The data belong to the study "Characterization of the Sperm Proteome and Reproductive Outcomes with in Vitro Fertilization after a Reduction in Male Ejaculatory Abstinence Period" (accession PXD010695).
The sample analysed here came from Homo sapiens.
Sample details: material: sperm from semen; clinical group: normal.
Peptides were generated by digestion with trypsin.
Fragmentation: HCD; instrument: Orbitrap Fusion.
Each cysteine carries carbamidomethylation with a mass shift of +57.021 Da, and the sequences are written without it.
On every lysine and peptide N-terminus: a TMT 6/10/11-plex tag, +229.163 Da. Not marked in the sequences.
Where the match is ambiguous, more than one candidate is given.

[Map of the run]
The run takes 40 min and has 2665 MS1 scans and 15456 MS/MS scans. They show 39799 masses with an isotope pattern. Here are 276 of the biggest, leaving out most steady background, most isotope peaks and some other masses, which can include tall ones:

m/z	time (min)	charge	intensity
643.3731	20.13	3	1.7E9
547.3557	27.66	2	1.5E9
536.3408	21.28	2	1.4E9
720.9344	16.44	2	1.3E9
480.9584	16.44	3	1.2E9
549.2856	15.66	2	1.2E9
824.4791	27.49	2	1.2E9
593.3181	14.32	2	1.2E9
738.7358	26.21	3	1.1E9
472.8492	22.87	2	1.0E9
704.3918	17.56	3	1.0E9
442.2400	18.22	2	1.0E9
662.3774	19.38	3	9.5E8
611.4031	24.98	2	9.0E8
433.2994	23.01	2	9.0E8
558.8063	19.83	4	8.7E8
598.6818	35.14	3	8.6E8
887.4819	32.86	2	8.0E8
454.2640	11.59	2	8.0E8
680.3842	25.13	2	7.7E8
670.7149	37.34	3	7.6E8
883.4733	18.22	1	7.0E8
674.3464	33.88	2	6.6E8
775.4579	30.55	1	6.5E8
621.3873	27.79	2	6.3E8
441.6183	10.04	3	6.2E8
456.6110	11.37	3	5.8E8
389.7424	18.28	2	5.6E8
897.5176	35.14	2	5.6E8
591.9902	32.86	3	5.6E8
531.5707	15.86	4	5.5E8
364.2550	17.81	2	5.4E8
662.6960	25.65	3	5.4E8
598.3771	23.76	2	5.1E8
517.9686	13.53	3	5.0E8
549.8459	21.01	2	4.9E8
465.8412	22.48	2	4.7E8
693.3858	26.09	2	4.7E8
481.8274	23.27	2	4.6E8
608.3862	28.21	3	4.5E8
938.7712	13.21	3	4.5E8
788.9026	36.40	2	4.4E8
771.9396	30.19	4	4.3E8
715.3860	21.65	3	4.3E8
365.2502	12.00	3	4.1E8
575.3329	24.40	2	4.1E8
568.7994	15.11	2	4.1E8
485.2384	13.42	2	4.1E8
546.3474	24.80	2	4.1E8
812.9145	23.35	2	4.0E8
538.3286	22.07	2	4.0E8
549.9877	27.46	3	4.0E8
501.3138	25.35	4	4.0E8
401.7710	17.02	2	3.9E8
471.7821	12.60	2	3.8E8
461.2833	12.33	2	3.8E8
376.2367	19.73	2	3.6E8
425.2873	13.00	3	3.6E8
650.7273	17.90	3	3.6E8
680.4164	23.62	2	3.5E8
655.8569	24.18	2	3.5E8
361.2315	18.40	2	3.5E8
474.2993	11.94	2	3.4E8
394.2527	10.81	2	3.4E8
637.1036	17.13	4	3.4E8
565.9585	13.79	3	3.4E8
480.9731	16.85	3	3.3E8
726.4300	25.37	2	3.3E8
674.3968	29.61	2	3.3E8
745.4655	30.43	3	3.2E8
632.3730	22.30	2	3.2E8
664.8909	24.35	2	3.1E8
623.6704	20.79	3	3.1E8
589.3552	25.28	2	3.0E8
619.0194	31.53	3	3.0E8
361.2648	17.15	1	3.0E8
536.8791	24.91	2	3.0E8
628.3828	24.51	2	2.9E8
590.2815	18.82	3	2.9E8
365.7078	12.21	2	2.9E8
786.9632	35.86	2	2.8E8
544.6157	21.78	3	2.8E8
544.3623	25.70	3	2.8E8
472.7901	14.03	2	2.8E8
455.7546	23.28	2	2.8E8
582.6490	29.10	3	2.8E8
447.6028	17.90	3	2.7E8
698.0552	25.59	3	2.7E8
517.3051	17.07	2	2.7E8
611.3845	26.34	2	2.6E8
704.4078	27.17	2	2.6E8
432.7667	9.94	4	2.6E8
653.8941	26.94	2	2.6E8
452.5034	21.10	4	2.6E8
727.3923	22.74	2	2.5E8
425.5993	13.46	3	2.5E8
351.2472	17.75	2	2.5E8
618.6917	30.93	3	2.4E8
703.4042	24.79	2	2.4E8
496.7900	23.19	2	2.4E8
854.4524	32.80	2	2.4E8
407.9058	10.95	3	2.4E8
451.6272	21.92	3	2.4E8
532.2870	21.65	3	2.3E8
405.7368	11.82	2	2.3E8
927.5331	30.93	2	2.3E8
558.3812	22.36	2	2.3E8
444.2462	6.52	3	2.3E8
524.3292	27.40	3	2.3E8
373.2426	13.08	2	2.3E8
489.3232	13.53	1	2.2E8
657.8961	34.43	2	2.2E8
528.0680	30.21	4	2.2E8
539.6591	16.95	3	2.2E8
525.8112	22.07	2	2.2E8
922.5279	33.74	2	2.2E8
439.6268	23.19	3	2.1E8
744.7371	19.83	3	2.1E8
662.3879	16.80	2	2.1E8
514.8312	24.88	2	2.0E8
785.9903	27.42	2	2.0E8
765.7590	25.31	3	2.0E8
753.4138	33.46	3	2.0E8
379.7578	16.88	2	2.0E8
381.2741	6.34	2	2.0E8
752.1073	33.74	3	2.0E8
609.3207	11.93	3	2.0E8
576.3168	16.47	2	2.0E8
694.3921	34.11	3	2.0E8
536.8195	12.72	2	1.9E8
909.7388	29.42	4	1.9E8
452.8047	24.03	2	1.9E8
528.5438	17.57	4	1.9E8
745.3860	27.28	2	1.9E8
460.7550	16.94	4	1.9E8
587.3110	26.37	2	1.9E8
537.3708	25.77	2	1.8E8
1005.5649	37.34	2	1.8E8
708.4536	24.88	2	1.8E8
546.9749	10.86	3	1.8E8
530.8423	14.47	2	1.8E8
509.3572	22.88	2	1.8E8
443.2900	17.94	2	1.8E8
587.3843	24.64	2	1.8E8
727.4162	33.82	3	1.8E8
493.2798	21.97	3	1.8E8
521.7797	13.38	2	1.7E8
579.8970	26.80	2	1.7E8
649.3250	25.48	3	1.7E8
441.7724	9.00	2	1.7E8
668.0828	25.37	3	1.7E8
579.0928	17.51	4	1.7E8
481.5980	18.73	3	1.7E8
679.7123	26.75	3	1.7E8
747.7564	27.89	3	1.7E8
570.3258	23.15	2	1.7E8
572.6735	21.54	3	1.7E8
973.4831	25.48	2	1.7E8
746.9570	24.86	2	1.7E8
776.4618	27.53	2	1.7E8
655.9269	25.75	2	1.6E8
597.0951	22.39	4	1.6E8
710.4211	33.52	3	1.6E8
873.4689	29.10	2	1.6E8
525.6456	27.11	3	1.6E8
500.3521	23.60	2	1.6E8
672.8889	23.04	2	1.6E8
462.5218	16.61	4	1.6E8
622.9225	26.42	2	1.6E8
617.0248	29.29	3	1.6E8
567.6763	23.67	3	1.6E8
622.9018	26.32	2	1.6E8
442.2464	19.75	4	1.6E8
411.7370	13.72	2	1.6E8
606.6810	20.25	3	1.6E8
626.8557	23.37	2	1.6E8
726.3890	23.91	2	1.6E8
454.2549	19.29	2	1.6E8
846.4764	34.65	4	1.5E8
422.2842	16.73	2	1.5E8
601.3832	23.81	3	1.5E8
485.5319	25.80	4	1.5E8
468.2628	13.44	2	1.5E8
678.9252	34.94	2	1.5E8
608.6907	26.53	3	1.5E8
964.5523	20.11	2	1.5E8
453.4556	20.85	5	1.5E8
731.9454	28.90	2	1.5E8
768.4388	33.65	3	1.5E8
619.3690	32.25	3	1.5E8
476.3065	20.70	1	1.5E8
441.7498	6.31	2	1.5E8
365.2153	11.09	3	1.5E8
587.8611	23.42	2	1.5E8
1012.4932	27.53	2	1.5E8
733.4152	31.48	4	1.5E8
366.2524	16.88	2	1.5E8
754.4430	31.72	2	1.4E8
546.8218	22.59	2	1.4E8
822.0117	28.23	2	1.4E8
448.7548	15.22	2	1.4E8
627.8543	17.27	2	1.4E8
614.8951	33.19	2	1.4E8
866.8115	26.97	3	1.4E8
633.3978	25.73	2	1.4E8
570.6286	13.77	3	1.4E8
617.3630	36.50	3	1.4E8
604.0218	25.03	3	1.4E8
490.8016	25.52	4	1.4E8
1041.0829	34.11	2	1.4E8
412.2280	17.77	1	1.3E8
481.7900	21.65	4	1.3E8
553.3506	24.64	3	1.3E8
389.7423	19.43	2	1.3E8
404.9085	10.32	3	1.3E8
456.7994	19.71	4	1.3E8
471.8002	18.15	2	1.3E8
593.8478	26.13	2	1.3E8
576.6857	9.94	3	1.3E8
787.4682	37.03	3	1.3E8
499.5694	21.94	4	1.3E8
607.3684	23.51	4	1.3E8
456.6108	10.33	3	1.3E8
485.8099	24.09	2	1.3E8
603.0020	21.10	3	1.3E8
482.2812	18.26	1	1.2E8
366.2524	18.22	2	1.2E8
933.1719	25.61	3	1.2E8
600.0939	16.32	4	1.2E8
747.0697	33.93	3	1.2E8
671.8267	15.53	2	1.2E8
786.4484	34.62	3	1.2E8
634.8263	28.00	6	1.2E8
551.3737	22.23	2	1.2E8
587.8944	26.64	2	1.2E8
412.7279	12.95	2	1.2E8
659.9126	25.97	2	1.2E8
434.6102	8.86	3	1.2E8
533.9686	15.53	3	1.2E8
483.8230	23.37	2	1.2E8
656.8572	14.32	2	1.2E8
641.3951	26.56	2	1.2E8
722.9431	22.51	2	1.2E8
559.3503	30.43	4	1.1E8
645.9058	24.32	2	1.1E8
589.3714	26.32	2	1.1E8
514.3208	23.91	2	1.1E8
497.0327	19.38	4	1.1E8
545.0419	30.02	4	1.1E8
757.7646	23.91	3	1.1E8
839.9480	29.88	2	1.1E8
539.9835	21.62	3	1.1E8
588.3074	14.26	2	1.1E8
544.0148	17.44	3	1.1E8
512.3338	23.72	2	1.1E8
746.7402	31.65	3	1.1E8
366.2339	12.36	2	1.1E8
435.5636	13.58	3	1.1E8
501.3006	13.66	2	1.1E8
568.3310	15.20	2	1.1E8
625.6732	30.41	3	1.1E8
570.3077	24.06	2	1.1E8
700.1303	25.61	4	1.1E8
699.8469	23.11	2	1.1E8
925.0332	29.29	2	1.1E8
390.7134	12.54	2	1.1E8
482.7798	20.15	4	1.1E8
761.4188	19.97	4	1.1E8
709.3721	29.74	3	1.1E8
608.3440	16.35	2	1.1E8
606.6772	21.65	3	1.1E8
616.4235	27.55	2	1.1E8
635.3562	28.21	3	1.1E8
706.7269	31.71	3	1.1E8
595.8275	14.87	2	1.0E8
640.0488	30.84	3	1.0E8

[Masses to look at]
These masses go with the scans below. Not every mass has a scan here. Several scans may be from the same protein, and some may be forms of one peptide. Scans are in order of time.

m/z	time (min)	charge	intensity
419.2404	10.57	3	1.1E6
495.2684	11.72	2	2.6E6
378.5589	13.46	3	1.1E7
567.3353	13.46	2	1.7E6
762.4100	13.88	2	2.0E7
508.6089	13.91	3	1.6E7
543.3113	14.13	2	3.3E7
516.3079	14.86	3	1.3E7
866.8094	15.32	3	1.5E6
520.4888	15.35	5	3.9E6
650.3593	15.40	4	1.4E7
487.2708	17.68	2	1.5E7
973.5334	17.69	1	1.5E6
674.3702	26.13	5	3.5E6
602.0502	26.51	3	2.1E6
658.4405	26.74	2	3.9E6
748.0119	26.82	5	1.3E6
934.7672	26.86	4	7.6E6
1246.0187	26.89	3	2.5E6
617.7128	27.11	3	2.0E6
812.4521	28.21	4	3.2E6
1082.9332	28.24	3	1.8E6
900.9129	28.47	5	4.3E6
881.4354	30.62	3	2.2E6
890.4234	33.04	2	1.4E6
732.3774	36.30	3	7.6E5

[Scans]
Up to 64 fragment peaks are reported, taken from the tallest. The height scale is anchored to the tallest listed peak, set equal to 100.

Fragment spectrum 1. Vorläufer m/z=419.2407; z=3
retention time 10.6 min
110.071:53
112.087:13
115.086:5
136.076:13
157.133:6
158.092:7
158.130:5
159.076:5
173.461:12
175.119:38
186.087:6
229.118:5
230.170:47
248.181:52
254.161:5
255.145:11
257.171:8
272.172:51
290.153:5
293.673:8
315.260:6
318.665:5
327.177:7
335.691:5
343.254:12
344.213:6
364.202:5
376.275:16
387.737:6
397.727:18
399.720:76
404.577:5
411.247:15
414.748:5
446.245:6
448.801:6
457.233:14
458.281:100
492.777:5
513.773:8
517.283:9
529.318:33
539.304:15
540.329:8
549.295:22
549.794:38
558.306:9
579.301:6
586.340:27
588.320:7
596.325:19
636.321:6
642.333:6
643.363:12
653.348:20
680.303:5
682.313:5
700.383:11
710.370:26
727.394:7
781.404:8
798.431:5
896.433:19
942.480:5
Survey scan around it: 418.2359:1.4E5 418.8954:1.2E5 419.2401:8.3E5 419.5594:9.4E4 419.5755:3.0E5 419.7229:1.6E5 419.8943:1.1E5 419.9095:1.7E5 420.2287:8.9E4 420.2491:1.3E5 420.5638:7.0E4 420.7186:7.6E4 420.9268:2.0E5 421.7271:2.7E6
Matched peaks:
y_1	175.12
y_2	272.17
y_6²⁺	335.69
y_7	727.39
y_7²⁺	364.20
y_8	798.43
y_8²⁺	399.72
y_9²⁺	457.23
b_1	343.25
b_2	458.28
b_3	529.32
b_4	586.34
b_5	643.36
b_6	700.38
b_8²⁺	492.78
y_1-NH3	158.09
y_2-H2O	254.16
y_2-NH3	255.15
y_3-NH3	411.25
y_4-NH3	539.30
y_5-NH3	596.33
y_6-NH3	653.35
y_6-NH3²⁺	327.18
y_7-NH3	710.37
y_8-NH3	781.40
y_9-NH3	896.43
a_1	315.26
internal-GQ	186.09
immonium R-NH3	112.09
tag ion	230.17
Shortlist:
  LDAGGGQRPR [very high, 99%]
Protein: 2-aminoethanethiol dioxygenase (ADO, Q96SZ5)

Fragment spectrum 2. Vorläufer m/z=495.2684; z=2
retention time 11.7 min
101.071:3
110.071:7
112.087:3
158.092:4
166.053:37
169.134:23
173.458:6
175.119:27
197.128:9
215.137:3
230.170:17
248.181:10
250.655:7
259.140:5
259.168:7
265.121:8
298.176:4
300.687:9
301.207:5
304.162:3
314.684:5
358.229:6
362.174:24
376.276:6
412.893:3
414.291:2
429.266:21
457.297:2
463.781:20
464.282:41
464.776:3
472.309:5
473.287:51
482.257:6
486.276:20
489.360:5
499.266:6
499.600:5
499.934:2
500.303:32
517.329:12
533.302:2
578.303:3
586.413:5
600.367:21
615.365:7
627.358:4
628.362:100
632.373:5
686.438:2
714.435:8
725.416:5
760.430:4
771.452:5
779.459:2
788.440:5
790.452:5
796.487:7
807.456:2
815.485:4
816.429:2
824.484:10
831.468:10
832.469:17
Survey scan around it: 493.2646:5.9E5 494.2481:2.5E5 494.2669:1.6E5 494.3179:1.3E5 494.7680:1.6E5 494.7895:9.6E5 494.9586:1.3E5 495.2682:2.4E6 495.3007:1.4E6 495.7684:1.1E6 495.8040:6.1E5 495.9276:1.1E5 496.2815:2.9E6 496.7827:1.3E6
Matched peaks:
y_1	166.05
y_2	265.12
y_3	362.17
b_1	301.21
b_2	429.27
b_3	500.30
b_4	628.36
b_5	725.42
b_6	824.48
y_3-CH4SO	298.18
b_6-NH3	807.46
a_3	472.31
a_4	600.37
a_6	796.49
immonium Q	101.07
tag ion	230.17
Shortlist:
  AQAQPVM(ox) [very high, 99%]
Protein: ATP synthase peripheral stalk subunit b, mitochondrial (ATP5PB, P24539)

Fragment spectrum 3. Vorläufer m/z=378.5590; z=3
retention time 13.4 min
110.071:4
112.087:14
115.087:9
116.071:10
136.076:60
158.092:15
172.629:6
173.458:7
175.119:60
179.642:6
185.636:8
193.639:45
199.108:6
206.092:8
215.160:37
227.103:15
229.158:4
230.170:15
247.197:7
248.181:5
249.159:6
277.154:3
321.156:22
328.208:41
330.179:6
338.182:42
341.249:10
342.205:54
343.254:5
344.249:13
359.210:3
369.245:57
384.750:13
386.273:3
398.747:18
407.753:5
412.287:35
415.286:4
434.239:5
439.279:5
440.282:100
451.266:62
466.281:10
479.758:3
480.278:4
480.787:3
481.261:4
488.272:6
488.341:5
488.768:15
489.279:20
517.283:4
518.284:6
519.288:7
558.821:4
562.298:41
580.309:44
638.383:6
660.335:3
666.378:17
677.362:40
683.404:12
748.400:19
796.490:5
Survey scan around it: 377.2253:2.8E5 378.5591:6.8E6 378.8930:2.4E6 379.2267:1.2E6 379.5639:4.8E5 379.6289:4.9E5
Matched peaks:
y_1	175.12
y_2	338.18
y_3	451.27
y_4	580.31
y_5	677.36
y_6	748.40
b_1	386.27
b_1²⁺	193.64
b_2²⁺	229.16
b_4	683.40
b_4²⁺	342.21
b_5	796.49
b_5²⁺	398.75
b_6²⁺	480.28
y_1-NH3	158.09
y_2-NH3	321.16
y_3-NH3	434.24
y_4-H2O	562.30
y_5-NH3	660.34
y_5-H2O²⁺	330.18
b_2-NH3	440.28
b_4-NH3	666.38
internal-PE-CO	199.11
internal-PE	227.10
internal-LY-CO	249.16
internal-LY	277.15
immonium R-NH3	112.09
immonium Y	136.08
tag ion	230.17
Shortlist:
  RAPELYR [very high, 99%]
Protein: Guanine nucleotide-exchange factor SEC12 (PREB, Q9HCU5)

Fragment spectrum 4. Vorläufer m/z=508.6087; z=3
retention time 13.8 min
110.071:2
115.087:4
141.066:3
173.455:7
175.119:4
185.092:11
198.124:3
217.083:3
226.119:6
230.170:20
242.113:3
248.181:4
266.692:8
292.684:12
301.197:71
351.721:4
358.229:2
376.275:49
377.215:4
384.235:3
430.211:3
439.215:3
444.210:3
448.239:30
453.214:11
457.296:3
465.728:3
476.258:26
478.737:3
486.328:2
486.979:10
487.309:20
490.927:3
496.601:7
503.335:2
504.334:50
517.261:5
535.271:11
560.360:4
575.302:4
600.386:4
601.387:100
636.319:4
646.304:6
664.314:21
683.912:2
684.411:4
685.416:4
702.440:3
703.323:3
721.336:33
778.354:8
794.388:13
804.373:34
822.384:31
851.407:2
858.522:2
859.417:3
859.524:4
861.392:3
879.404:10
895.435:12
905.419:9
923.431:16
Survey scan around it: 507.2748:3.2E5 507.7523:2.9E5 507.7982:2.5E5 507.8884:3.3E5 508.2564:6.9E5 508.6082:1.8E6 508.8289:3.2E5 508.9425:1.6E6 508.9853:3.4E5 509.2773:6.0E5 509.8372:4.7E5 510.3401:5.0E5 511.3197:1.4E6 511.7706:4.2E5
Matched peaks:
y_1	376.28
y_2	504.33
y_3	601.39
y_3²⁺	301.20
y_4	702.44
y_4²⁺	351.72
b_1	448.24
b_2	535.27
b_3	664.31
b_4	721.34
b_5	822.38
b_6	923.43
y_2-NH3	487.31
y_3-NH3²⁺	292.68
b_2-H2O	517.26
b_3-H2O	646.30
b_4-H2O	703.32
b_5-H2O	804.37
b_6-H2O	905.42
a_3	636.32
a_5	794.39
a_6	895.44
internal-PQ-CO	198.12
internal-SE	217.08
internal-PQ	226.12
tag ion	230.17
Shortlist:
  W(diox)SEGTTPQK [high, 90%]
Protein: Isoform 3 of Calcium-binding tyrosine phosphorylation-regulated protein (CABYR, O75952-3) (or a close relative)

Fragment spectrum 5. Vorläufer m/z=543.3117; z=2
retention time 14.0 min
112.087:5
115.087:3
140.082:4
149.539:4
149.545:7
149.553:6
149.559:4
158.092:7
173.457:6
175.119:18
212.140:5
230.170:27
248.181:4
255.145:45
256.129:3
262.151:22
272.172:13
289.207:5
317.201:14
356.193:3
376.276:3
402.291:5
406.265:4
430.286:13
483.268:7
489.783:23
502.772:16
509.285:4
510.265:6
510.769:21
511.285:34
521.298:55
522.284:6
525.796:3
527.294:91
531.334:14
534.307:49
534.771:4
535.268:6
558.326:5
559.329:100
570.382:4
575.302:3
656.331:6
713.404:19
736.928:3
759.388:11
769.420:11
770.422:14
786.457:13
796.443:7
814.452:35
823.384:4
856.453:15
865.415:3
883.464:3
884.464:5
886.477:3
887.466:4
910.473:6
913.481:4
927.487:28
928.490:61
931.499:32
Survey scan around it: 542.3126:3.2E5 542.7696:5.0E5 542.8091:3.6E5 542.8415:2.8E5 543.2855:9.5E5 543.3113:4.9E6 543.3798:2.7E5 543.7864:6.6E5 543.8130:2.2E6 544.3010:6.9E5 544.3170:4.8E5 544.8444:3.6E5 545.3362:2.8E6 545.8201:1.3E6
Matched peaks:
y_1	175.12
y_2	272.17
y_5	527.29
y_6	656.33
y_7	769.42
b_1	317.20
b_2	430.29
b_3	559.33
b_5	713.40
b_6	814.45
y_1-NH3	158.09
y_2-NH3	255.15
y_3-NH3	356.19
y_5-H2O	509.29
y_5-NH3	510.27
b_6-H2O	796.44
a_1	289.21
a_2	402.29
a_3	531.33
a_6	786.46
p-H2O²⁺	534.31
internal-PGT	256.13
immonium R-NH3	112.09
tag ion	230.17
Shortlist:
  SLEPGTPR [very high, 99%]
Protein: Galactokinase (GALK1, P51570)

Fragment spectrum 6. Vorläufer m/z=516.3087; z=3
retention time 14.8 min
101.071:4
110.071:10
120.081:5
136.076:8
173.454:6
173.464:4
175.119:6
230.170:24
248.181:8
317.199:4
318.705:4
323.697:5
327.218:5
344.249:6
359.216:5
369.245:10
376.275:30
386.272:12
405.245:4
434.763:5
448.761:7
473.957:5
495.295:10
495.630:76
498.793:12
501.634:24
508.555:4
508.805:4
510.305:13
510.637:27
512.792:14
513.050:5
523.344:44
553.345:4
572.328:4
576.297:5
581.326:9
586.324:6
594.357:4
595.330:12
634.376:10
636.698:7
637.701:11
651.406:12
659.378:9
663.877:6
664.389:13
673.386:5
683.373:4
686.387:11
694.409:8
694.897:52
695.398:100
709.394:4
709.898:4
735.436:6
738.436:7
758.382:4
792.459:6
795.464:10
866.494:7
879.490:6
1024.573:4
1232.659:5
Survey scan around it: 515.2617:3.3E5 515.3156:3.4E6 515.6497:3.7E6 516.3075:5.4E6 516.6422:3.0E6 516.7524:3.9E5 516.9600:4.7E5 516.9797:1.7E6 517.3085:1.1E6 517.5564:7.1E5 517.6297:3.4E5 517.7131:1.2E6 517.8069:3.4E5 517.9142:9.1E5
Matched peaks:
y_1	376.28
y_2	523.34
y_3	651.41
y_4	738.44
y_6	866.49
y_9²⁺	581.33
b_1	386.27
b_6²⁺	405.25
b_7²⁺	448.76
b_8	1024.57
b_8²⁺	512.79
b_9²⁺	586.32
y_3-NH3	634.38
b_5-NH3	735.44
b_6-NH3	792.46
b_7-NH3	879.49
p-H2O³⁺	510.31
p-NH3³⁺	510.64
immonium Q	101.07
immonium F	120.08
tag ion	230.17
Shortlist:
  RPPTAGSQFK [very high, 99%]
Protein: Unconventional myosin-Ib (MYO1B, O43795)

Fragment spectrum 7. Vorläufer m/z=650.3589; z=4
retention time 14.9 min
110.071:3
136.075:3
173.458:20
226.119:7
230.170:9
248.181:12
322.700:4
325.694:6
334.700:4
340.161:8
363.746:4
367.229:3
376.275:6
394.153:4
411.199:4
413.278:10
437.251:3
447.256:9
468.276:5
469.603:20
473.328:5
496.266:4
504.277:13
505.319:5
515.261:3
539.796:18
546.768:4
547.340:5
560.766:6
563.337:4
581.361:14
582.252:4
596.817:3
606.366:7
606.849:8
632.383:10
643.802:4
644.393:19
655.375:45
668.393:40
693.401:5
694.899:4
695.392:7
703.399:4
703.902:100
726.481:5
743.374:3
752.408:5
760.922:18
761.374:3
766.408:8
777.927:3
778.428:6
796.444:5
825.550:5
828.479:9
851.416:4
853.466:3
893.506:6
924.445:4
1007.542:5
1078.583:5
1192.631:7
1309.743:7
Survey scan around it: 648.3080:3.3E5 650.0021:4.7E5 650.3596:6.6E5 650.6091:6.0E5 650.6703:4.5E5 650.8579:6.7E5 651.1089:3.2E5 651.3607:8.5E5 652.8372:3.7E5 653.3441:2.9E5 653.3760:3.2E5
Matched peaks:
y_1	376.28
y_2	473.33
y_4	726.48
y_4²⁺	363.75
y_5	825.55
y_5²⁺	413.28
y_8²⁺	563.34
y_9²⁺	606.85
y_10	1309.74
y_10²⁺	655.38
y_10³⁺	437.25
y_11²⁺	703.90
y_11³⁺	469.60
y_12²⁺	760.92
y_13²⁺	796.44
y_14²⁺	853.47
b_1	367.23
b_2	468.28
b_3	581.36
b_4	668.39
b_4²⁺	334.70
b_6	893.51
b_6²⁺	447.26
b_7	1007.54
b_7²⁺	504.28
b_8	1078.58
b_8²⁺	539.80
b_9	1192.63
b_9²⁺	596.82
y_11-H2O²⁺	694.90
y_11-NH3²⁺	695.39
y_12-NH3²⁺	752.41
b_4-H2O²⁺	325.69
internal-PQ	226.12
internal-PQN	340.16
internal-PQNA	411.20
internal-PPSGQD	582.25
immonium H	110.07
tag ion	230.17
Shortlist:
  HTLSPQNANPPSGQDVPRPK [very high, 99%]
Protein: Isoform 3 of Calcium-binding tyrosine phosphorylation-regulated protein (CABYR, O75952-3)

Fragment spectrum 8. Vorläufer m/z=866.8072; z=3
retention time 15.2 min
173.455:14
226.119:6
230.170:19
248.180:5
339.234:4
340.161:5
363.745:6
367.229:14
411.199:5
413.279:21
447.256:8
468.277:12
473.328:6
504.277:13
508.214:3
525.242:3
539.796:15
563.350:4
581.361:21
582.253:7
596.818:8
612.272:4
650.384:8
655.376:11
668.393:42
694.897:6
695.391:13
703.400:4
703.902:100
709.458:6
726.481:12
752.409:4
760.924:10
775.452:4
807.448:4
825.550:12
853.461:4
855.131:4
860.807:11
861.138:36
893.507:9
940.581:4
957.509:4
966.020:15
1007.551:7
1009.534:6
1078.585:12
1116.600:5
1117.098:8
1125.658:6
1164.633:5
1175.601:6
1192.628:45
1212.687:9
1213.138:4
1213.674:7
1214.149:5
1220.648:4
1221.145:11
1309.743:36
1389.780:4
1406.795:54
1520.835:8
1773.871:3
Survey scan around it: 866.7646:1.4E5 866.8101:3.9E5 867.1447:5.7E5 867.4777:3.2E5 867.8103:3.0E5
The same neutral mass as scan 7, in a different charge state and at about the same time. The peaks in common include scan 7's y_4²⁺, y_5, y_5²⁺, y_10, y_10²⁺, y_11²⁺, y_12²⁺ and y_14²⁺.
Matched peaks:
y_2	473.33
y_4	726.48
y_4²⁺	363.75
y_5	825.55
y_5²⁺	413.28
y_6	940.58
y_8	1125.66
y_9	1212.69
y_10	1309.74
y_10²⁺	655.38
y_11	1406.80
y_11²⁺	703.90
y_12	1520.84
y_12²⁺	760.92
y_14²⁺	853.46
y_16²⁺	966.02
y_17²⁺	1009.53
y_19²⁺	1116.60
b_1	367.23
b_2	468.28
b_3	581.36
b_4	668.39
b_6	893.51
b_6²⁺	447.26
b_7	1007.55
b_7²⁺	504.28
b_8	1078.59
b_8²⁺	539.80
b_9	1192.63
b_9²⁺	596.82
b_15	1773.87
y_4-NH3	709.46
y_11-NH3	1389.78
y_11-H2O²⁺	694.90
y_11-NH3²⁺	695.39
y_12-NH3²⁺	752.41
y_16-NH3²⁺	957.51
b_3-H2O	563.35
b_4-H2O	650.38
b_9-NH3	1175.60
a_1	339.23
a_9	1164.63
p-H2O³⁺	860.81
p-NH3³⁺	861.14
internal-PQ	226.12
internal-PQN	340.16
internal-PQNA	411.20
internal-PQNAN	525.24
internal-PPSGQD	582.25
tag ion	230.17
y_19²⁺ 13C	1117.10
Shortlist:
  HTLSPQNANPPSGQDVPRPK [very high, 99%]
Protein: Isoform 3 of Calcium-binding tyrosine phosphorylation-regulated protein (CABYR, O75952-3)

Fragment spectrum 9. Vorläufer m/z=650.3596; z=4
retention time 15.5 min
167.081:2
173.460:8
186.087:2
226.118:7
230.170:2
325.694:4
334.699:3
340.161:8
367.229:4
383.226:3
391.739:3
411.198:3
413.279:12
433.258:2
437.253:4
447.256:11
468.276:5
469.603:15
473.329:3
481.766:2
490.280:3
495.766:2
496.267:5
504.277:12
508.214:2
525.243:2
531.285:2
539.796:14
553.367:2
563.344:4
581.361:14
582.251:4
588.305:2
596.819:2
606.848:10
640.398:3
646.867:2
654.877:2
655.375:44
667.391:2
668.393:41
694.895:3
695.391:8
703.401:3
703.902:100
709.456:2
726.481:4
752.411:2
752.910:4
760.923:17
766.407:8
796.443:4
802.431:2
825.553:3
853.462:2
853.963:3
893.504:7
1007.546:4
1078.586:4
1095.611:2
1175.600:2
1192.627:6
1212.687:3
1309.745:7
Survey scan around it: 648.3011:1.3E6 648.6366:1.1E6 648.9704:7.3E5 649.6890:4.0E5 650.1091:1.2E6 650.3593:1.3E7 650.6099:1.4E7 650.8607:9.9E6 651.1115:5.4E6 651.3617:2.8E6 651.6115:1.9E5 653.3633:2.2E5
Same precursor as scan 7. Shared peaks include that scan's y_10, y_10²⁺, y_10³⁺, y_11²⁺, y_11³⁺, y_12²⁺, y_13²⁺ and y_14²⁺.
Matched peaks:
y_2	473.33
y_4	726.48
y_5	825.55
y_5²⁺	413.28
y_9	1212.69
y_9²⁺	606.85
y_10	1309.75
y_10²⁺	655.38
y_10³⁺	437.25
y_11²⁺	703.90
y_11³⁺	469.60
y_12²⁺	760.92
y_13²⁺	796.44
y_14²⁺	853.46
b_1	367.23
b_2	468.28
b_3	581.36
b_4	668.39
b_4²⁺	334.70
b_5²⁺	383.23
b_6	893.50
b_6²⁺	447.26
b_7	1007.55
b_7²⁺	504.28
b_8	1078.59
b_8²⁺	539.80
b_9	1192.63
b_9²⁺	596.82
y_4-NH3	709.46
y_10-NH3²⁺	646.87
y_11-H2O²⁺	694.90
y_11-NH3²⁺	695.39
y_12-NH3²⁺	752.41
b_4-H2O²⁺	325.69
b_7-NH3²⁺	495.77
b_8-NH3²⁺	531.29
b_9-NH3	1175.60
b_9-NH3²⁺	588.31
a_3	553.37
a_4	640.40
internal-NA	186.09
internal-PQ	226.12
internal-PQN	340.16
internal-PQNA	411.20
internal-PQNAN	525.24
internal-PPSGQD	582.25
tag ion	230.17
y_12-NH3²⁺ 13C	752.91
y_14²⁺ 13C	853.96
Shortlist:
  HTLSPQNANPPSGQDVPRPK [very high, 99%]
Protein: Isoform 3 of Calcium-binding tyrosine phosphorylation-regulated protein (CABYR, O75952-3)

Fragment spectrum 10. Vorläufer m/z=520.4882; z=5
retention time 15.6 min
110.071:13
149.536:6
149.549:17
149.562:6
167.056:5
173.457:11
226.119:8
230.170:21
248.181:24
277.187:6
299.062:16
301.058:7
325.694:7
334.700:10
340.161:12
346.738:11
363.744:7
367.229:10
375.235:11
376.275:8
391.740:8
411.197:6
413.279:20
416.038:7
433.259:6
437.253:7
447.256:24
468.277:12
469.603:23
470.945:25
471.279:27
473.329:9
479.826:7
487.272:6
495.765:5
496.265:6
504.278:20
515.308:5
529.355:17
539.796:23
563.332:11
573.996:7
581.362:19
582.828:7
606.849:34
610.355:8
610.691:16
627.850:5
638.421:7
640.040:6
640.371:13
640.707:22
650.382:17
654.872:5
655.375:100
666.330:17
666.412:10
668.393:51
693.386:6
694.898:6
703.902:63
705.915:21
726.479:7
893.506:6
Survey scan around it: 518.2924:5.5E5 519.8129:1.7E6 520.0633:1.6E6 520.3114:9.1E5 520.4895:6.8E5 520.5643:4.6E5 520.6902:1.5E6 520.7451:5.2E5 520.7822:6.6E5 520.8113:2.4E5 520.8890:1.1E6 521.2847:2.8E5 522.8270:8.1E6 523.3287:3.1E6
The same neutral mass as scan 7, in a different charge state. Shared peaks include scan 7's y_4²⁺, y_5²⁺, y_8²⁺, y_9²⁺, y_10²⁺, y_10³⁺, y_11²⁺ and y_11³⁺.
Matched peaks:
y_1	376.28
y_2	473.33
y_4	726.48
y_4²⁺	363.74
y_5²⁺	413.28
y_8²⁺	563.33
y_9²⁺	606.85
y_10²⁺	655.38
y_10³⁺	437.25
y_11²⁺	703.90
y_11³⁺	469.60
b_1	367.23
b_2	468.28
b_3	581.36
b_4	668.39
b_4²⁺	334.70
b_6	893.51
b_6²⁺	447.26
b_7²⁺	504.28
b_8²⁺	539.80
y_11-H2O²⁺	694.90
b_4-H2O	650.38
b_4-H2O²⁺	325.69
b_7-NH3²⁺	495.77
internal-PQ	226.12
internal-PQN	340.16
internal-PQNA	411.20
immonium H	110.07
tag ion	230.17
b_7-NH3²⁺ 13C	496.27
Shortlist:
  HTLSPQNANPPSGQDVPRPK [very high, 99%]
Protein: Isoform 3 of Calcium-binding tyrosine phosphorylation-regulated protein (CABYR, O75952-3)

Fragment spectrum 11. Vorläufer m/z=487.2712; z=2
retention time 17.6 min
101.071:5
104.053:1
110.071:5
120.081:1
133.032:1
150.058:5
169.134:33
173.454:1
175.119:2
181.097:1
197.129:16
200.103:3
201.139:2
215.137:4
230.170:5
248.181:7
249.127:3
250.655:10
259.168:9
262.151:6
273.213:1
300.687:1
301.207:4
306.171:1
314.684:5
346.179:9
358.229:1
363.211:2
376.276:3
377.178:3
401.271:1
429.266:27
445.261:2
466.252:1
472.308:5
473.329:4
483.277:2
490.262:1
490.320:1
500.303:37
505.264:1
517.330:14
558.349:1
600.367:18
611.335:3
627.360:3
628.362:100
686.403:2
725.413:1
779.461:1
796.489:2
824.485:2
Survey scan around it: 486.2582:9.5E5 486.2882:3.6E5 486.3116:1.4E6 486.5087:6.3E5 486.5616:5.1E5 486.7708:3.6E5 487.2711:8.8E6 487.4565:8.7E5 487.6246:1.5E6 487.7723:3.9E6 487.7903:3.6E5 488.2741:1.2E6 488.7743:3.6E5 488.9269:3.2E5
Compared with scan 2, this peptide measures about 15.99 Da lighter. The peaks in common include that scan's b_1, b_2, b_3, b_4, b_5 and b_6. Moved by the same mass: scan 2's y_1 to 150.06, y_2 to 249.13, y_3 to 346.18.
Matched peaks:
y_1	150.06
y_2	249.13
y_3	346.18
b_1	301.21
b_2	429.27
b_3	500.30
b_4	628.36
b_5	725.41
b_6	824.49
b_3-NH3	483.28
b_4-NH3	611.34
a_1	273.21
a_2	401.27
a_3	472.31
a_4	600.37
a_6	796.49
internal-PV-CO	169.13
internal-PV	197.13
internal-QA	200.10
immonium Q	101.07
immonium M	104.05
tag ion	230.17
Shortlist:
  AQAQPVM [very high, 99%]
Protein: ATP synthase peripheral stalk subunit b, mitochondrial (ATP5PB, P24539)

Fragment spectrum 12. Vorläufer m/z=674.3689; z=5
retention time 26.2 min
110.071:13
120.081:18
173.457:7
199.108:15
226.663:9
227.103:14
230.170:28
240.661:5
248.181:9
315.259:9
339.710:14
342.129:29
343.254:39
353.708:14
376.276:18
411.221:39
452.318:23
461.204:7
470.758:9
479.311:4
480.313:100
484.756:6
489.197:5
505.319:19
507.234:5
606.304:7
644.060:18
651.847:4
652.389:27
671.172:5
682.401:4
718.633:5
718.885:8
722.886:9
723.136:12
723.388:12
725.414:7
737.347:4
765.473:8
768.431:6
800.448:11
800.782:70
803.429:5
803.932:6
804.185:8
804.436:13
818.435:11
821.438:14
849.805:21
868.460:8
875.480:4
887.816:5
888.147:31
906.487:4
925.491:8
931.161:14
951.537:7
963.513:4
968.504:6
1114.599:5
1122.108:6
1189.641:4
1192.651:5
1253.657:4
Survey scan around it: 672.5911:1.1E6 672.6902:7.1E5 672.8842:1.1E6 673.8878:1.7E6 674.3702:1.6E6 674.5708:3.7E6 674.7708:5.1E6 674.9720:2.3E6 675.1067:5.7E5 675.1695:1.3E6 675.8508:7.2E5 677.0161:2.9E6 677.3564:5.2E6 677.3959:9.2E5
Matched peaks:
y_1	376.28
y_2	505.32
y_3	652.39
y_4	765.47
y_6	951.54
y_7	1114.60
y_10³⁺	644.06
y_11³⁺	682.40
y_12³⁺	725.41
y_13³⁺	768.43
y_14³⁺	800.78
y_15³⁺	849.81
y_16³⁺	888.15
y_17³⁺	931.16
y_18³⁺	963.51
b_1	343.25
b_2	480.31
b_2²⁺	240.66
b_4²⁺	353.71
b_5	821.44
b_5²⁺	411.22
b_6	968.50
b_6²⁺	484.76
b_16³⁺	868.46
b_5-H2O	803.43
a_1	315.26
a_2	452.32
internal-PE-CO	199.11
internal-PE	227.10
internal-PED	342.13
internal-PEDF	489.20
immonium H	110.07
immonium F	120.08
tag ion	230.17
Shortlist:
  LHPEDFPEEDKKTYGEIFEK [very high, 99%]
Protein: NADH dehydrogenase [ubiquinone] 1 subunit C2 (NDUFC2, O95298)

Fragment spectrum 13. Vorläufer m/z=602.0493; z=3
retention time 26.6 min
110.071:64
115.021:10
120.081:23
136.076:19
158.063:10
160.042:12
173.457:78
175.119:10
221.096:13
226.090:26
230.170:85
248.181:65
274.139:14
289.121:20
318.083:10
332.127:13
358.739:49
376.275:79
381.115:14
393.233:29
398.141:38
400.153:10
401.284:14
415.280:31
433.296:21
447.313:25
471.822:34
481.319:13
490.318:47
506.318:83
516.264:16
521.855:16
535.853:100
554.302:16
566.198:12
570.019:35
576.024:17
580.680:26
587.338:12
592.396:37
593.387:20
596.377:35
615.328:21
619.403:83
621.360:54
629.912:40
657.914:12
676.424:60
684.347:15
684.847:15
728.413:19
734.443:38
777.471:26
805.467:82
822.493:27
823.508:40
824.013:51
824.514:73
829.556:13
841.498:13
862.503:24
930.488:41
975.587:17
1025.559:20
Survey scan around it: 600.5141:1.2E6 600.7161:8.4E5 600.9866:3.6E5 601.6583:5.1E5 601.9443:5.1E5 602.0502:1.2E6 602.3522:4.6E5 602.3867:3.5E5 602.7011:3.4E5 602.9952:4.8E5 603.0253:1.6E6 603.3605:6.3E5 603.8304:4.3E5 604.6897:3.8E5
Matched peaks:
y_1	376.28
y_2	490.32
y_3	621.36
y_4	734.44
y_5	862.50
y_6	975.59
b_2²⁺	358.74
b_3	829.56
b_3²⁺	415.28
b_4²⁺	471.82
b_5²⁺	535.85
b_6²⁺	592.40
b_7²⁺	657.91
p-NH3³⁺	596.38
tag ion	230.17
Shortlist:
  KEILQIMNK [very high, 99%]
Protein: Polyribonucleotide nucleotidyltransferase 1, mitochondrial (PNPT1, Q8TCS8)

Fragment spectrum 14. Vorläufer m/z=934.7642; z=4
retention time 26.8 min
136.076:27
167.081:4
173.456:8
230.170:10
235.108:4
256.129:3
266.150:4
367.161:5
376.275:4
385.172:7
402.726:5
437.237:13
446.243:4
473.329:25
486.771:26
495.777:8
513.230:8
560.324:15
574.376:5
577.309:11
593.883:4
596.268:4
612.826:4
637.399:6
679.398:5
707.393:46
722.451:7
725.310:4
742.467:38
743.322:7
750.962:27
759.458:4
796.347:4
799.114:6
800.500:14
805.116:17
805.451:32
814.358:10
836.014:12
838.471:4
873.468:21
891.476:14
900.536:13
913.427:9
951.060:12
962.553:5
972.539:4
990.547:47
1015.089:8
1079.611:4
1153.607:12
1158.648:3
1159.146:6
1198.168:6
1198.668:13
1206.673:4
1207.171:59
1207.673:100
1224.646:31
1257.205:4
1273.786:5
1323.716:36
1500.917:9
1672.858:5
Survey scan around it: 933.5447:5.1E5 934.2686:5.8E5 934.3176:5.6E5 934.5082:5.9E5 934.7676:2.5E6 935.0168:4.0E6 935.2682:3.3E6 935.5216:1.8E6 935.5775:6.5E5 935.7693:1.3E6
Matched peaks:
y_1	376.28
y_2	473.33
y_3	574.38
y_5	742.47
y_7²⁺	593.88
y_8	1273.79
y_8²⁺	637.40
y_10²⁺	722.45
y_11	1500.92
y_11²⁺	750.96
y_12²⁺	800.50
y_13²⁺	836.01
y_14²⁺	900.54
y_15²⁺	951.06
y_16²⁺	1015.09
y_17²⁺	1079.61
y_19²⁺	1158.65
y_20²⁺	1207.17
y_20³⁺	805.12
b_3	560.32
b_4	707.39
b_6	891.48
b_7	990.55
b_8	1153.61
b_9	1224.65
b_10	1323.72
y_20-H2O²⁺	1198.17
y_20-NH3²⁺	1198.67
b_6-H2O	873.47
b_7-H2O	972.54
a_4	679.40
a_7	962.55
internal-YA	235.11
internal-PGT	256.13
internal-PGTE	385.17
internal-PGTEQ	513.23
immonium Y	136.08
tag ion	230.17
y_20³⁺ 13C	805.45
y_19²⁺ 13C	1159.15
y_20²⁺ 13C	1207.67
Shortlist:
  TTQFPSVYAVPGTEQTEAVGGLSSKPATPK [very high, 99%]
Protein: Isoform 3 of Calcium-binding tyrosine phosphorylation-regulated protein (CABYR, O75952-3) (or a close relative)

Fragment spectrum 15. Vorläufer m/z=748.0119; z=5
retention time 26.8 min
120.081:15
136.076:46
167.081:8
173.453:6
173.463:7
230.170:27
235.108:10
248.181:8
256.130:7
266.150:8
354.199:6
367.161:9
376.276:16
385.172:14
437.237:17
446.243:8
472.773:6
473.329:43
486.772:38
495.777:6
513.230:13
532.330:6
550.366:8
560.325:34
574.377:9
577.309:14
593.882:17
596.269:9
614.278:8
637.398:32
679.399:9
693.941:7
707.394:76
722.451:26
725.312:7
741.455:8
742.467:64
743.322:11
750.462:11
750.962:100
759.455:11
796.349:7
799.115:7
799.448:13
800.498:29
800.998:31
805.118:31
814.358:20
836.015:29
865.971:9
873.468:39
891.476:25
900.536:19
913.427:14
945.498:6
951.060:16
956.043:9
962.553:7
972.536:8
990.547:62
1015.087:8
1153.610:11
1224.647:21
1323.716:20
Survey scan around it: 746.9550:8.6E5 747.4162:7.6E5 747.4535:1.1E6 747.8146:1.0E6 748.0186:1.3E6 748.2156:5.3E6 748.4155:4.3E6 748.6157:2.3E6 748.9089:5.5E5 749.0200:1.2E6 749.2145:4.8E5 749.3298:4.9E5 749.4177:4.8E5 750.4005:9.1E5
The same neutral mass as scan 14, in a different charge state and at about the same time. The peaks in common include scan 14's y_10²⁺, y_11²⁺, y_12²⁺, y_13²⁺, y_14²⁺, y_15²⁺, y_16²⁺ and y_20³⁺.
Matched peaks:
y_1	376.28
y_2	473.33
y_3	574.38
y_5	742.47
y_6²⁺	550.37
y_7²⁺	593.88
y_8²⁺	637.40
y_9²⁺	693.94
y_10²⁺	722.45
y_11²⁺	750.96
y_12²⁺	800.50
y_13²⁺	836.02
y_14²⁺	900.54
y_15²⁺	951.06
y_16²⁺	1015.09
y_20³⁺	805.12
b_3	560.33
b_4	707.39
b_6	891.48
b_7	990.55
b_8	1153.61
b_9	1224.65
b_10	1323.72
b_6-H2O	873.47
b_7-H2O	972.54
a_3	532.33
a_4	679.40
a_7	962.55
internal-YA	235.11
internal-PGT	256.13
internal-PGTE	385.17
internal-PGTEQ	513.23
internal-PGTEQT	614.28
immonium F	120.08
immonium Y	136.08
tag ion	230.17
y_12²⁺ 13C	801.00
Shortlist:
  TTQFPSVYAVPGTEQTEAVGGLSSKPATPK [very high, 99%]
Protein: Isoform 3 of Calcium-binding tyrosine phosphorylation-regulated protein (CABYR, O75952-3) (or a close relative)

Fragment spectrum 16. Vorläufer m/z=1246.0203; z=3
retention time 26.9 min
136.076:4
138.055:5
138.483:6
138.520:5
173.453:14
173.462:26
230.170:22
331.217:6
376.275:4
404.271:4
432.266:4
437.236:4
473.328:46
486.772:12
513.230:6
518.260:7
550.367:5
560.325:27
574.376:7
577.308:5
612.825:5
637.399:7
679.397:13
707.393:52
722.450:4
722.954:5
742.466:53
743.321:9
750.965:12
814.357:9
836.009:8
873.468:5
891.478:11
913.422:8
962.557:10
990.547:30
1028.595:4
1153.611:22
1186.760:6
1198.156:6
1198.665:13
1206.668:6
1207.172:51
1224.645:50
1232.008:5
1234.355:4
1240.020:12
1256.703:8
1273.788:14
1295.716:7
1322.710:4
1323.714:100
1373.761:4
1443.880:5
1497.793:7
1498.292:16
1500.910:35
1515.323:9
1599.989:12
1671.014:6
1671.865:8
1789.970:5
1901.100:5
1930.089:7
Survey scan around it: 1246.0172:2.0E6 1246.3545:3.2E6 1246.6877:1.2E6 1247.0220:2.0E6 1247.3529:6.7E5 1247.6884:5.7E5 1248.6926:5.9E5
The same neutral mass as scan 14, in a different charge state and at about the same time. Recurring here: scan 14's y_5, y_8, y_8²⁺, y_10²⁺, y_11, y_11²⁺, y_13²⁺ and y_20²⁺.
Matched peaks:
y_1	376.28
y_2	473.33
y_3	574.38
y_5	742.47
y_6²⁺	550.37
y_7	1186.76
y_8	1273.79
y_8²⁺	637.40
y_10	1443.88
y_10²⁺	722.45
y_11	1500.91
y_11²⁺	750.97
y_12	1599.99
y_13	1671.01
y_13²⁺	836.01
y_15	1901.10
y_20²⁺	1207.17
y_21²⁺	1256.70
y_23²⁺	1373.76
y_26²⁺	1515.32
b_1	331.22
b_2	432.27
b_3	560.33
b_4	707.39
b_6	891.48
b_7	990.55
b_8	1153.61
b_9	1224.65
b_10	1323.71
b_25²⁺	1497.79
y_20-H2O²⁺	1198.16
y_20-NH3²⁺	1198.67
b_6-H2O	873.47
a_2	404.27
a_4	679.40
a_7	962.56
a_10	1295.72
p-H2O³⁺	1240.02
internal-PGTEQ	513.23
internal-PSVYA	518.26
immonium Y	136.08
tag ion	230.17
y_10²⁺ 13C	722.95
b_25²⁺ 13C	1498.29
Shortlist:
  TTQFPSVYAVPGTEQTEAVGGLSSKPATPK [very high, 99%]
Protein: Isoform 3 of Calcium-binding tyrosine phosphorylation-regulated protein (CABYR, O75952-3) (or a close relative)

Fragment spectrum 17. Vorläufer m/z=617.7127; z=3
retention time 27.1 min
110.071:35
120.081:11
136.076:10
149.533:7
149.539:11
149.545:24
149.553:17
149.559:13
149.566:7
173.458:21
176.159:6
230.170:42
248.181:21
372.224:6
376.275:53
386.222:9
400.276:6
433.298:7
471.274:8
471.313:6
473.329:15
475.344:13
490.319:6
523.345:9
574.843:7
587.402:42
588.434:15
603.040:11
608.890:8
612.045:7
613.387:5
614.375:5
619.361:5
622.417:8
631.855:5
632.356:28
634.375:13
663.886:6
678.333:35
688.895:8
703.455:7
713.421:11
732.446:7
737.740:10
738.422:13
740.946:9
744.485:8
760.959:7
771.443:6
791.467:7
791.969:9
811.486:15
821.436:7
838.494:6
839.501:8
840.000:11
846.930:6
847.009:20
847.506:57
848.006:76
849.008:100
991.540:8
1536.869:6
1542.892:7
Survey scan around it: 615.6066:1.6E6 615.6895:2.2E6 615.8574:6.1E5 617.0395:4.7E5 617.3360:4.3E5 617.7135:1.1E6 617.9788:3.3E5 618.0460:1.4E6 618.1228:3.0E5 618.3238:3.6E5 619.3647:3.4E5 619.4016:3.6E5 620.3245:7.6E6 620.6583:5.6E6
Matched peaks:
y_1	376.28
y_2	475.34
y_3	588.43
y_4	703.46
y_6²⁺	587.40
y_9²⁺	760.96
b_4	678.33
b_6²⁺	574.84
b_7²⁺	632.36
b_8²⁺	688.90
tag ion	230.17
Shortlist:
  TTMDIKDLVK [very high, 99%]
Protein: Isoform 3 of Calcium-binding tyrosine phosphorylation-regulated protein (CABYR, O75952-3) (or a close relative)

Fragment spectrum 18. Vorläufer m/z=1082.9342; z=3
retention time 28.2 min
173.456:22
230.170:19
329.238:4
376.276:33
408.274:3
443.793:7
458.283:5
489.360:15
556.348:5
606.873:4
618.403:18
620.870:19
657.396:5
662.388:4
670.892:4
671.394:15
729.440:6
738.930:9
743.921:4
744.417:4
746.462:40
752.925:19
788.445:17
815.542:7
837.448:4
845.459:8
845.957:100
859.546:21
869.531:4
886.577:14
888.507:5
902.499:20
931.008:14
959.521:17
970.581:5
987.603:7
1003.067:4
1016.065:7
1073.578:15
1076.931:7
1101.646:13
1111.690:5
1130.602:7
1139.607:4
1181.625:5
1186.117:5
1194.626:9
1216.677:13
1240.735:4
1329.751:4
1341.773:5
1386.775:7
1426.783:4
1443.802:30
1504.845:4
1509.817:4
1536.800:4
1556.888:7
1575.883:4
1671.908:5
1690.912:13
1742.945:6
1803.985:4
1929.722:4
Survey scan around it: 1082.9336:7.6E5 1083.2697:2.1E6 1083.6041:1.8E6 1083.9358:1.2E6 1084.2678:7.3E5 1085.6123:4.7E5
Matched peaks:
y_1	376.28
y_2	489.36
y_3	618.40
y_4	746.46
y_5	859.55
y_6	987.60
y_7	1101.65
y_8	1216.68
y_9	1329.75
y_10	1386.78
y_11	1443.80
y_12	1556.89
y_13	1671.91
y_14	1742.95
b_1	329.24
b_2	458.28
b_3	815.54
b_3²⁺	408.27
b_4	886.58
b_4²⁺	443.79
b_6	1111.69
b_6²⁺	556.35
b_7	1240.74
b_7²⁺	620.87
b_8	1341.77
b_8²⁺	671.39
b_9	1504.85
b_9²⁺	752.93
b_10	1575.88
b_10²⁺	788.45
b_11	1690.91
b_11²⁺	845.96
b_12	1803.99
b_12²⁺	902.50
b_13²⁺	931.01
b_14²⁺	959.52
b_15²⁺	1016.07
b_16²⁺	1073.58
b_17²⁺	1130.60
b_18²⁺	1194.63
y_4-NH3	729.44
y_6-NH3	970.58
y_11-NH3	1426.78
b_8-H2O²⁺	662.39
b_9-H2O²⁺	743.92
b_9-NH3²⁺	744.42
b_11-NH3²⁺	837.45
b_18-NH3²⁺	1186.12
p-H2O³⁺	1076.93
tag ion	230.17
Shortlist:
  VEKAPQETYADIGGLDNQIQEIK [very high, 99%]
Protein: 26S proteasome regulatory subunit 4 (PSMC1, P62191)

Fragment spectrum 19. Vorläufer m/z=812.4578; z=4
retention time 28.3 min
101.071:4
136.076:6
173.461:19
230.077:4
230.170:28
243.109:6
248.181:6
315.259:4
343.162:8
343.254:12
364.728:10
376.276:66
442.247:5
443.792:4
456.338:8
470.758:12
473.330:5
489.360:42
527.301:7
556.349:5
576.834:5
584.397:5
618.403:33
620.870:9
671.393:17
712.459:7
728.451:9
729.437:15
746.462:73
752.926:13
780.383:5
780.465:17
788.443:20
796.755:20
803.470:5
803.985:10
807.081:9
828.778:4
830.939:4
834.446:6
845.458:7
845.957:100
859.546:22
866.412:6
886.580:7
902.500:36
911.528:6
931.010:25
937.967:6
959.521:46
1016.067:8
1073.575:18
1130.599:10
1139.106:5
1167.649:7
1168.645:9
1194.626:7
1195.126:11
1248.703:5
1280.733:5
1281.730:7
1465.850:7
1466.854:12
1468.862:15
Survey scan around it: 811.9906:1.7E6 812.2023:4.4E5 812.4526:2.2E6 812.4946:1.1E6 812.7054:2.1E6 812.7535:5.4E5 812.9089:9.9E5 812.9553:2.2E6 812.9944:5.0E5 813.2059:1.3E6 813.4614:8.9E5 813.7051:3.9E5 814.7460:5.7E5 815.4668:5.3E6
Same neutral mass as scan 18, at another charge and at about the same time. Shared peaks include scan 18's b_16²⁺, b_17²⁺, b_18²⁺, y_1, y_2, y_3, y_4 and y_5.
Matched peaks:
y_1	376.28
y_2	489.36
y_3	618.40
y_4	746.46
y_5	859.55
b_4	886.58
b_4²⁺	443.79
b_6²⁺	556.35
b_7²⁺	620.87
b_8²⁺	671.39
b_9²⁺	752.93
b_10²⁺	788.44
b_11²⁺	845.96
b_12²⁺	902.50
b_13²⁺	931.01
b_14²⁺	959.52
b_15²⁺	1016.07
b_16²⁺	1073.58
b_17²⁺	1130.60
b_18²⁺	1194.63
y_4-H2O	728.45
y_4-NH3	729.44
y_4-H2O²⁺	364.73
internal-DN	230.08
internal-NQ	243.11
internal-LDN	343.16
immonium Q	101.07
immonium Y	136.08
tag ion	230.17
b_18²⁺ 13C	1195.13
Shortlist:
  VEKAPQETYADIGGLDNQIQEIK [high, 90%]
Protein: 26S proteasome regulatory subunit 4 (PSMC1, P62191)

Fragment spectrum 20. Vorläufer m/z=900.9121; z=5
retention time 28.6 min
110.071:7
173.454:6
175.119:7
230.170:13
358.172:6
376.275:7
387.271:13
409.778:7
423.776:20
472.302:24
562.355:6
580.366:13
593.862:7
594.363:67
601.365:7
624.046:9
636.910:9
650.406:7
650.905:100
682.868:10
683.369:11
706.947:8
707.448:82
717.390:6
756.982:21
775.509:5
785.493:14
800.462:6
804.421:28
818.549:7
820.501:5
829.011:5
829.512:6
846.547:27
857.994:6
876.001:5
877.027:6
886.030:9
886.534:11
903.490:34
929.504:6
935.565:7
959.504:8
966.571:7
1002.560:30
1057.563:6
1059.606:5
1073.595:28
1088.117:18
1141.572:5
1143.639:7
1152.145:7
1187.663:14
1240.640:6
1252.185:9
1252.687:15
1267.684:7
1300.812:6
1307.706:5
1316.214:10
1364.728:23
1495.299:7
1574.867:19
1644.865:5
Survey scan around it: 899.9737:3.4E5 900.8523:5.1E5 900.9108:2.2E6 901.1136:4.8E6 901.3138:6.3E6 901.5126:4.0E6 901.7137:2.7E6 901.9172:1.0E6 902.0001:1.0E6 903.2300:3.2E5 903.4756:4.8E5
Matched peaks:
y_1	175.12
y_3	387.27
y_6	717.39
y_7	804.42
y_8	903.49
y_9	1002.56
y_10	1073.60
y_12	1267.68
y_13	1364.73
y_13²⁺	682.87
y_15	1574.87
y_16²⁺	966.57
y_17²⁺	1059.61
y_18²⁺	1088.12
y_19²⁺	1152.15
y_20²⁺	1187.66
y_21²⁺	1252.19
y_22²⁺	1316.21
b_3	775.51
b_4	846.55
b_4²⁺	423.78
b_5²⁺	472.30
b_7²⁺	594.36
b_8	1300.81
b_8²⁺	650.91
b_9²⁺	707.45
b_10²⁺	756.98
b_11²⁺	785.49
b_12²⁺	829.01
b_13²⁺	886.03
b_14²⁺	935.57
y_19-NH3²⁺	1143.64
y_22-NH3²⁺	1307.71
b_4-NH3	829.51
b_12-NH3²⁺	820.50
b_13-H2O²⁺	877.03
a_4	818.55
internal-VGSN	358.17
internal-GWK	601.37
immonium H	110.07
tag ion	230.17
y_13²⁺ 13C	683.37
b_13²⁺ 13C	886.53
y_21²⁺ 13C	1252.69
Shortlist:
  KTSAPPFILVGSNVQEAQGWKPLPGHAVVSQSDVLR [very high, 99%]
Protein: Isoform 3 of Calcium-binding tyrosine phosphorylation-regulated protein (CABYR, O75952-3)

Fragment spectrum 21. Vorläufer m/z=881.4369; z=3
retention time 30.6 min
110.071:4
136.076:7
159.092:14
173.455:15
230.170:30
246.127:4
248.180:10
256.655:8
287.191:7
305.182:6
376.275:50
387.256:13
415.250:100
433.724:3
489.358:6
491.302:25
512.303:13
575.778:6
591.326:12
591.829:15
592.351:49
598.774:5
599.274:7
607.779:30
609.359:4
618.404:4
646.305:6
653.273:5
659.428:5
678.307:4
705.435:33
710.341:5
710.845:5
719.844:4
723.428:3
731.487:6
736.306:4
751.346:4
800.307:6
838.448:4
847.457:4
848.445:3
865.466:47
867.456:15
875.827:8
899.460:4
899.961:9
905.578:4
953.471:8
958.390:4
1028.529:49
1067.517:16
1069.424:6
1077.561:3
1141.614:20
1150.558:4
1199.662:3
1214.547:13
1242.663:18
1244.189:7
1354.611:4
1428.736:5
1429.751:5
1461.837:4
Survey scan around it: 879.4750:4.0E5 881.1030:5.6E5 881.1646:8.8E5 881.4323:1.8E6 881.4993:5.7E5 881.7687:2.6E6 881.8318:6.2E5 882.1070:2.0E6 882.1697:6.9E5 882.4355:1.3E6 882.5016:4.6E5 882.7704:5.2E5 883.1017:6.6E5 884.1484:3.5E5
Matched peaks:
y_1	376.28
y_2	491.30
y_3	592.35
y_4	705.44
y_5	865.47
y_6	1028.53
y_7	1141.61
y_8	1242.66
y_9	1428.74
b_1	287.19
b_2	415.25
b_3	512.30
b_4	609.36
b_7	953.47
b_8	1067.52
b_9	1214.55
y_5-H2O	847.46
b_9-CH4SO	1150.56
a_2	387.26
internal-PPPCSN	653.27
immonium Y	136.08
immonium W	159.09
tag ion	230.17
y_9 13C	1429.75
Shortlist:
  GQPPPCSNM(ox)WTLYCLTDK [very high, 99%]
Protein: Isoform 3 of Calcium-binding tyrosine phosphorylation-regulated protein (CABYR, O75952-3)

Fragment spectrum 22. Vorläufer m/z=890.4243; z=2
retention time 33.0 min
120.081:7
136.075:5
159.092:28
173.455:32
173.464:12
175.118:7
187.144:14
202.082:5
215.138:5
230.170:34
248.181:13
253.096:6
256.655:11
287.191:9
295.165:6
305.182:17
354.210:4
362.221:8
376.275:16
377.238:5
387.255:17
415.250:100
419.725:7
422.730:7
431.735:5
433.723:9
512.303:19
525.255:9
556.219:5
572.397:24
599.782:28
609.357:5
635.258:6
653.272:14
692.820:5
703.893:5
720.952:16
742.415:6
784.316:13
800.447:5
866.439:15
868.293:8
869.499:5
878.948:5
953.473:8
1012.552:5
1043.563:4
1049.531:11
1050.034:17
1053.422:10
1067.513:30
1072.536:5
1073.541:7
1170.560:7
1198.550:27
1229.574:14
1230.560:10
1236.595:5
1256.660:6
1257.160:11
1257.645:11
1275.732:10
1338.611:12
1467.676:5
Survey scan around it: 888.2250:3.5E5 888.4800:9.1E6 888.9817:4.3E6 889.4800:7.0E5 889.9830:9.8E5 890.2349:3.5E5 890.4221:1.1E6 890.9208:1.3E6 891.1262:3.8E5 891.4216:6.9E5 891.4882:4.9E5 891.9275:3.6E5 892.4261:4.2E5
Compared with scan 21, this peptide measures about 862.45 Da lighter. Recurring here: scan 21's b_1, b_2, b_3, b_4, b_7 and b_8.
Matched peaks:
y_2	295.17
b_1	287.19
b_2	415.25
b_3	512.30
b_4	609.36
b_6	866.44
b_7	953.47
b_8	1067.51
b_9	1198.55
b_11-H2O	1467.68
a_2	387.26
a_9	1170.56
internal-PPCSN	556.22
internal-PPPCSN	653.27
immonium Y	136.08
immonium W	159.09
tag ion	230.17
Shortlist:
  GQPPPCSNMWTLY [very high, 99%]
Protein: Isoform 3 of Calcium-binding tyrosine phosphorylation-regulated protein (CABYR, O75952-3)

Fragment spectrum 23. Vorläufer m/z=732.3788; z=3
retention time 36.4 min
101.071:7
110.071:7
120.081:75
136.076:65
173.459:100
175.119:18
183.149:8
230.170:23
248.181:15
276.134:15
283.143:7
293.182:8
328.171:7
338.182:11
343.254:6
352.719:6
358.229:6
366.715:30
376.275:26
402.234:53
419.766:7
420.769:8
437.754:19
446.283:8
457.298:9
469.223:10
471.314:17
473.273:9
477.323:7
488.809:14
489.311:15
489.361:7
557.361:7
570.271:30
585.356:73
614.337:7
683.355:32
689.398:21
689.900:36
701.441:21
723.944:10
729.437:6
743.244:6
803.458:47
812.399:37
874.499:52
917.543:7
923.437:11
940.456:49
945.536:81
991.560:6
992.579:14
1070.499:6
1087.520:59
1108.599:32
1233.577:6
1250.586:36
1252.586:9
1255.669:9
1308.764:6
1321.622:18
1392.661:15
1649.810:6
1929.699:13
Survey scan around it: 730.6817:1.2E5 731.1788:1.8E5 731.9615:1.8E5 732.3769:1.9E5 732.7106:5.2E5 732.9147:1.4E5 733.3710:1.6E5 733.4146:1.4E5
Matched peaks:
y_1	175.12
y_2	338.18
y_3	469.22
y_4	570.27
y_5	683.36
y_6	812.40
y_7	940.46
y_8	1087.52
y_9	1250.59
y_10	1321.62
y_11	1392.66
b_1	343.25
b_2	457.30
b_3	585.36
b_5	803.46
b_6	874.50
b_7	945.54
b_8	1108.60
b_9	1255.67
y_7-NH3	923.44
y_8-NH3	1070.50
a_3	557.36
a_7	917.54
internal-QF	276.13
immonium Q	101.07
immonium F	120.08
immonium Y	136.08
tag ion	230.17
Shortlist:
  INQFAAAYFQELTMYR [very high, 99%]
Protein: Isoform 3 of Calcium-binding tyrosine phosphorylation-regulated protein (CABYR, O75952-3) (or a close relative)

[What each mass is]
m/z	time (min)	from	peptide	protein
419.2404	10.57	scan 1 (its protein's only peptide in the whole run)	LDAGGGQRPR	ADO (rests on one peptide)
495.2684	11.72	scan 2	AQAQPVM(ox)	ATP5PB
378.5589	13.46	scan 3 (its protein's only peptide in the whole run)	RAPELYR	PREB (rests on one peptide)
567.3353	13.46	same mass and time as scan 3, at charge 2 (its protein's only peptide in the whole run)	RAPELYR	PREB (rests on one peptide)
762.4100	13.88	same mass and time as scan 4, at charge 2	W(diox)SEGTTPQK	CABYR (or a close relative)
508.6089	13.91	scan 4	W(diox)SEGTTPQK	CABYR (or a close relative)
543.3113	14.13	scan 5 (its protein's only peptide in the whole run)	SLEPGTPR	GALK1 (rests on one peptide)
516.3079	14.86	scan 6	RPPTAGSQFK	MYO1B
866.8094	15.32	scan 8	HTLSPQNANPPSGQDVPRPK	CABYR
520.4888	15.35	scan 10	HTLSPQNANPPSGQDVPRPK	CABYR
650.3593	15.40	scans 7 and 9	HTLSPQNANPPSGQDVPRPK	CABYR
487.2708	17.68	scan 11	AQAQPVM	ATP5PB
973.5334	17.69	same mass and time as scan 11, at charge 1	AQAQPVM	ATP5PB
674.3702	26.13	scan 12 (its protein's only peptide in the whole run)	LHPEDFPEEDKKTYGEIFEK	NDUFC2 (rests on one peptide)
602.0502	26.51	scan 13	KEILQIMNK	PNPT1
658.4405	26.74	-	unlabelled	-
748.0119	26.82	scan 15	TTQFPSVYAVPGTEQTEAVGGLSSKPATPK	CABYR (or a close relative)
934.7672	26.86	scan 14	TTQFPSVYAVPGTEQTEAVGGLSSKPATPK	CABYR (or a close relative)
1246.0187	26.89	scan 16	TTQFPSVYAVPGTEQTEAVGGLSSKPATPK	CABYR (or a close relative)
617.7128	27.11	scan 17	TTMDIKDLVK	CABYR (or a close relative)
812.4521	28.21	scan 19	VEKAPQETYADIGGLDNQIQEIK	PSMC1
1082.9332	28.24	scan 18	VEKAPQETYADIGGLDNQIQEIK	PSMC1
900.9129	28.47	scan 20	KTSAPPFILVGSNVQEAQGWKPLPGHAVVSQSDVLR	CABYR
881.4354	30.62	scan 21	GQPPPCSNM(ox)WTLYCLTDK	CABYR
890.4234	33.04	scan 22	GQPPPCSNMWTLY	CABYR
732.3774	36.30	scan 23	INQFAAAYFQELTMYR	CABYR (or a close relative)

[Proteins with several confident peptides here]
- Scans 4, 7, 8, 9, 10, 14, 15, 16, 17, 20, 21, 22 and 23: 8 peptides of Isoform 3 of Calcium-binding tyrosine phosphorylation-regulated protein (CABYR, O75952-3). These scans cover residues 33-48, 51-60, 70-78, 119-148, 188-205, 254-289 and 308-327 of its 379 residues. 4 of the peptides could also come from a close relative.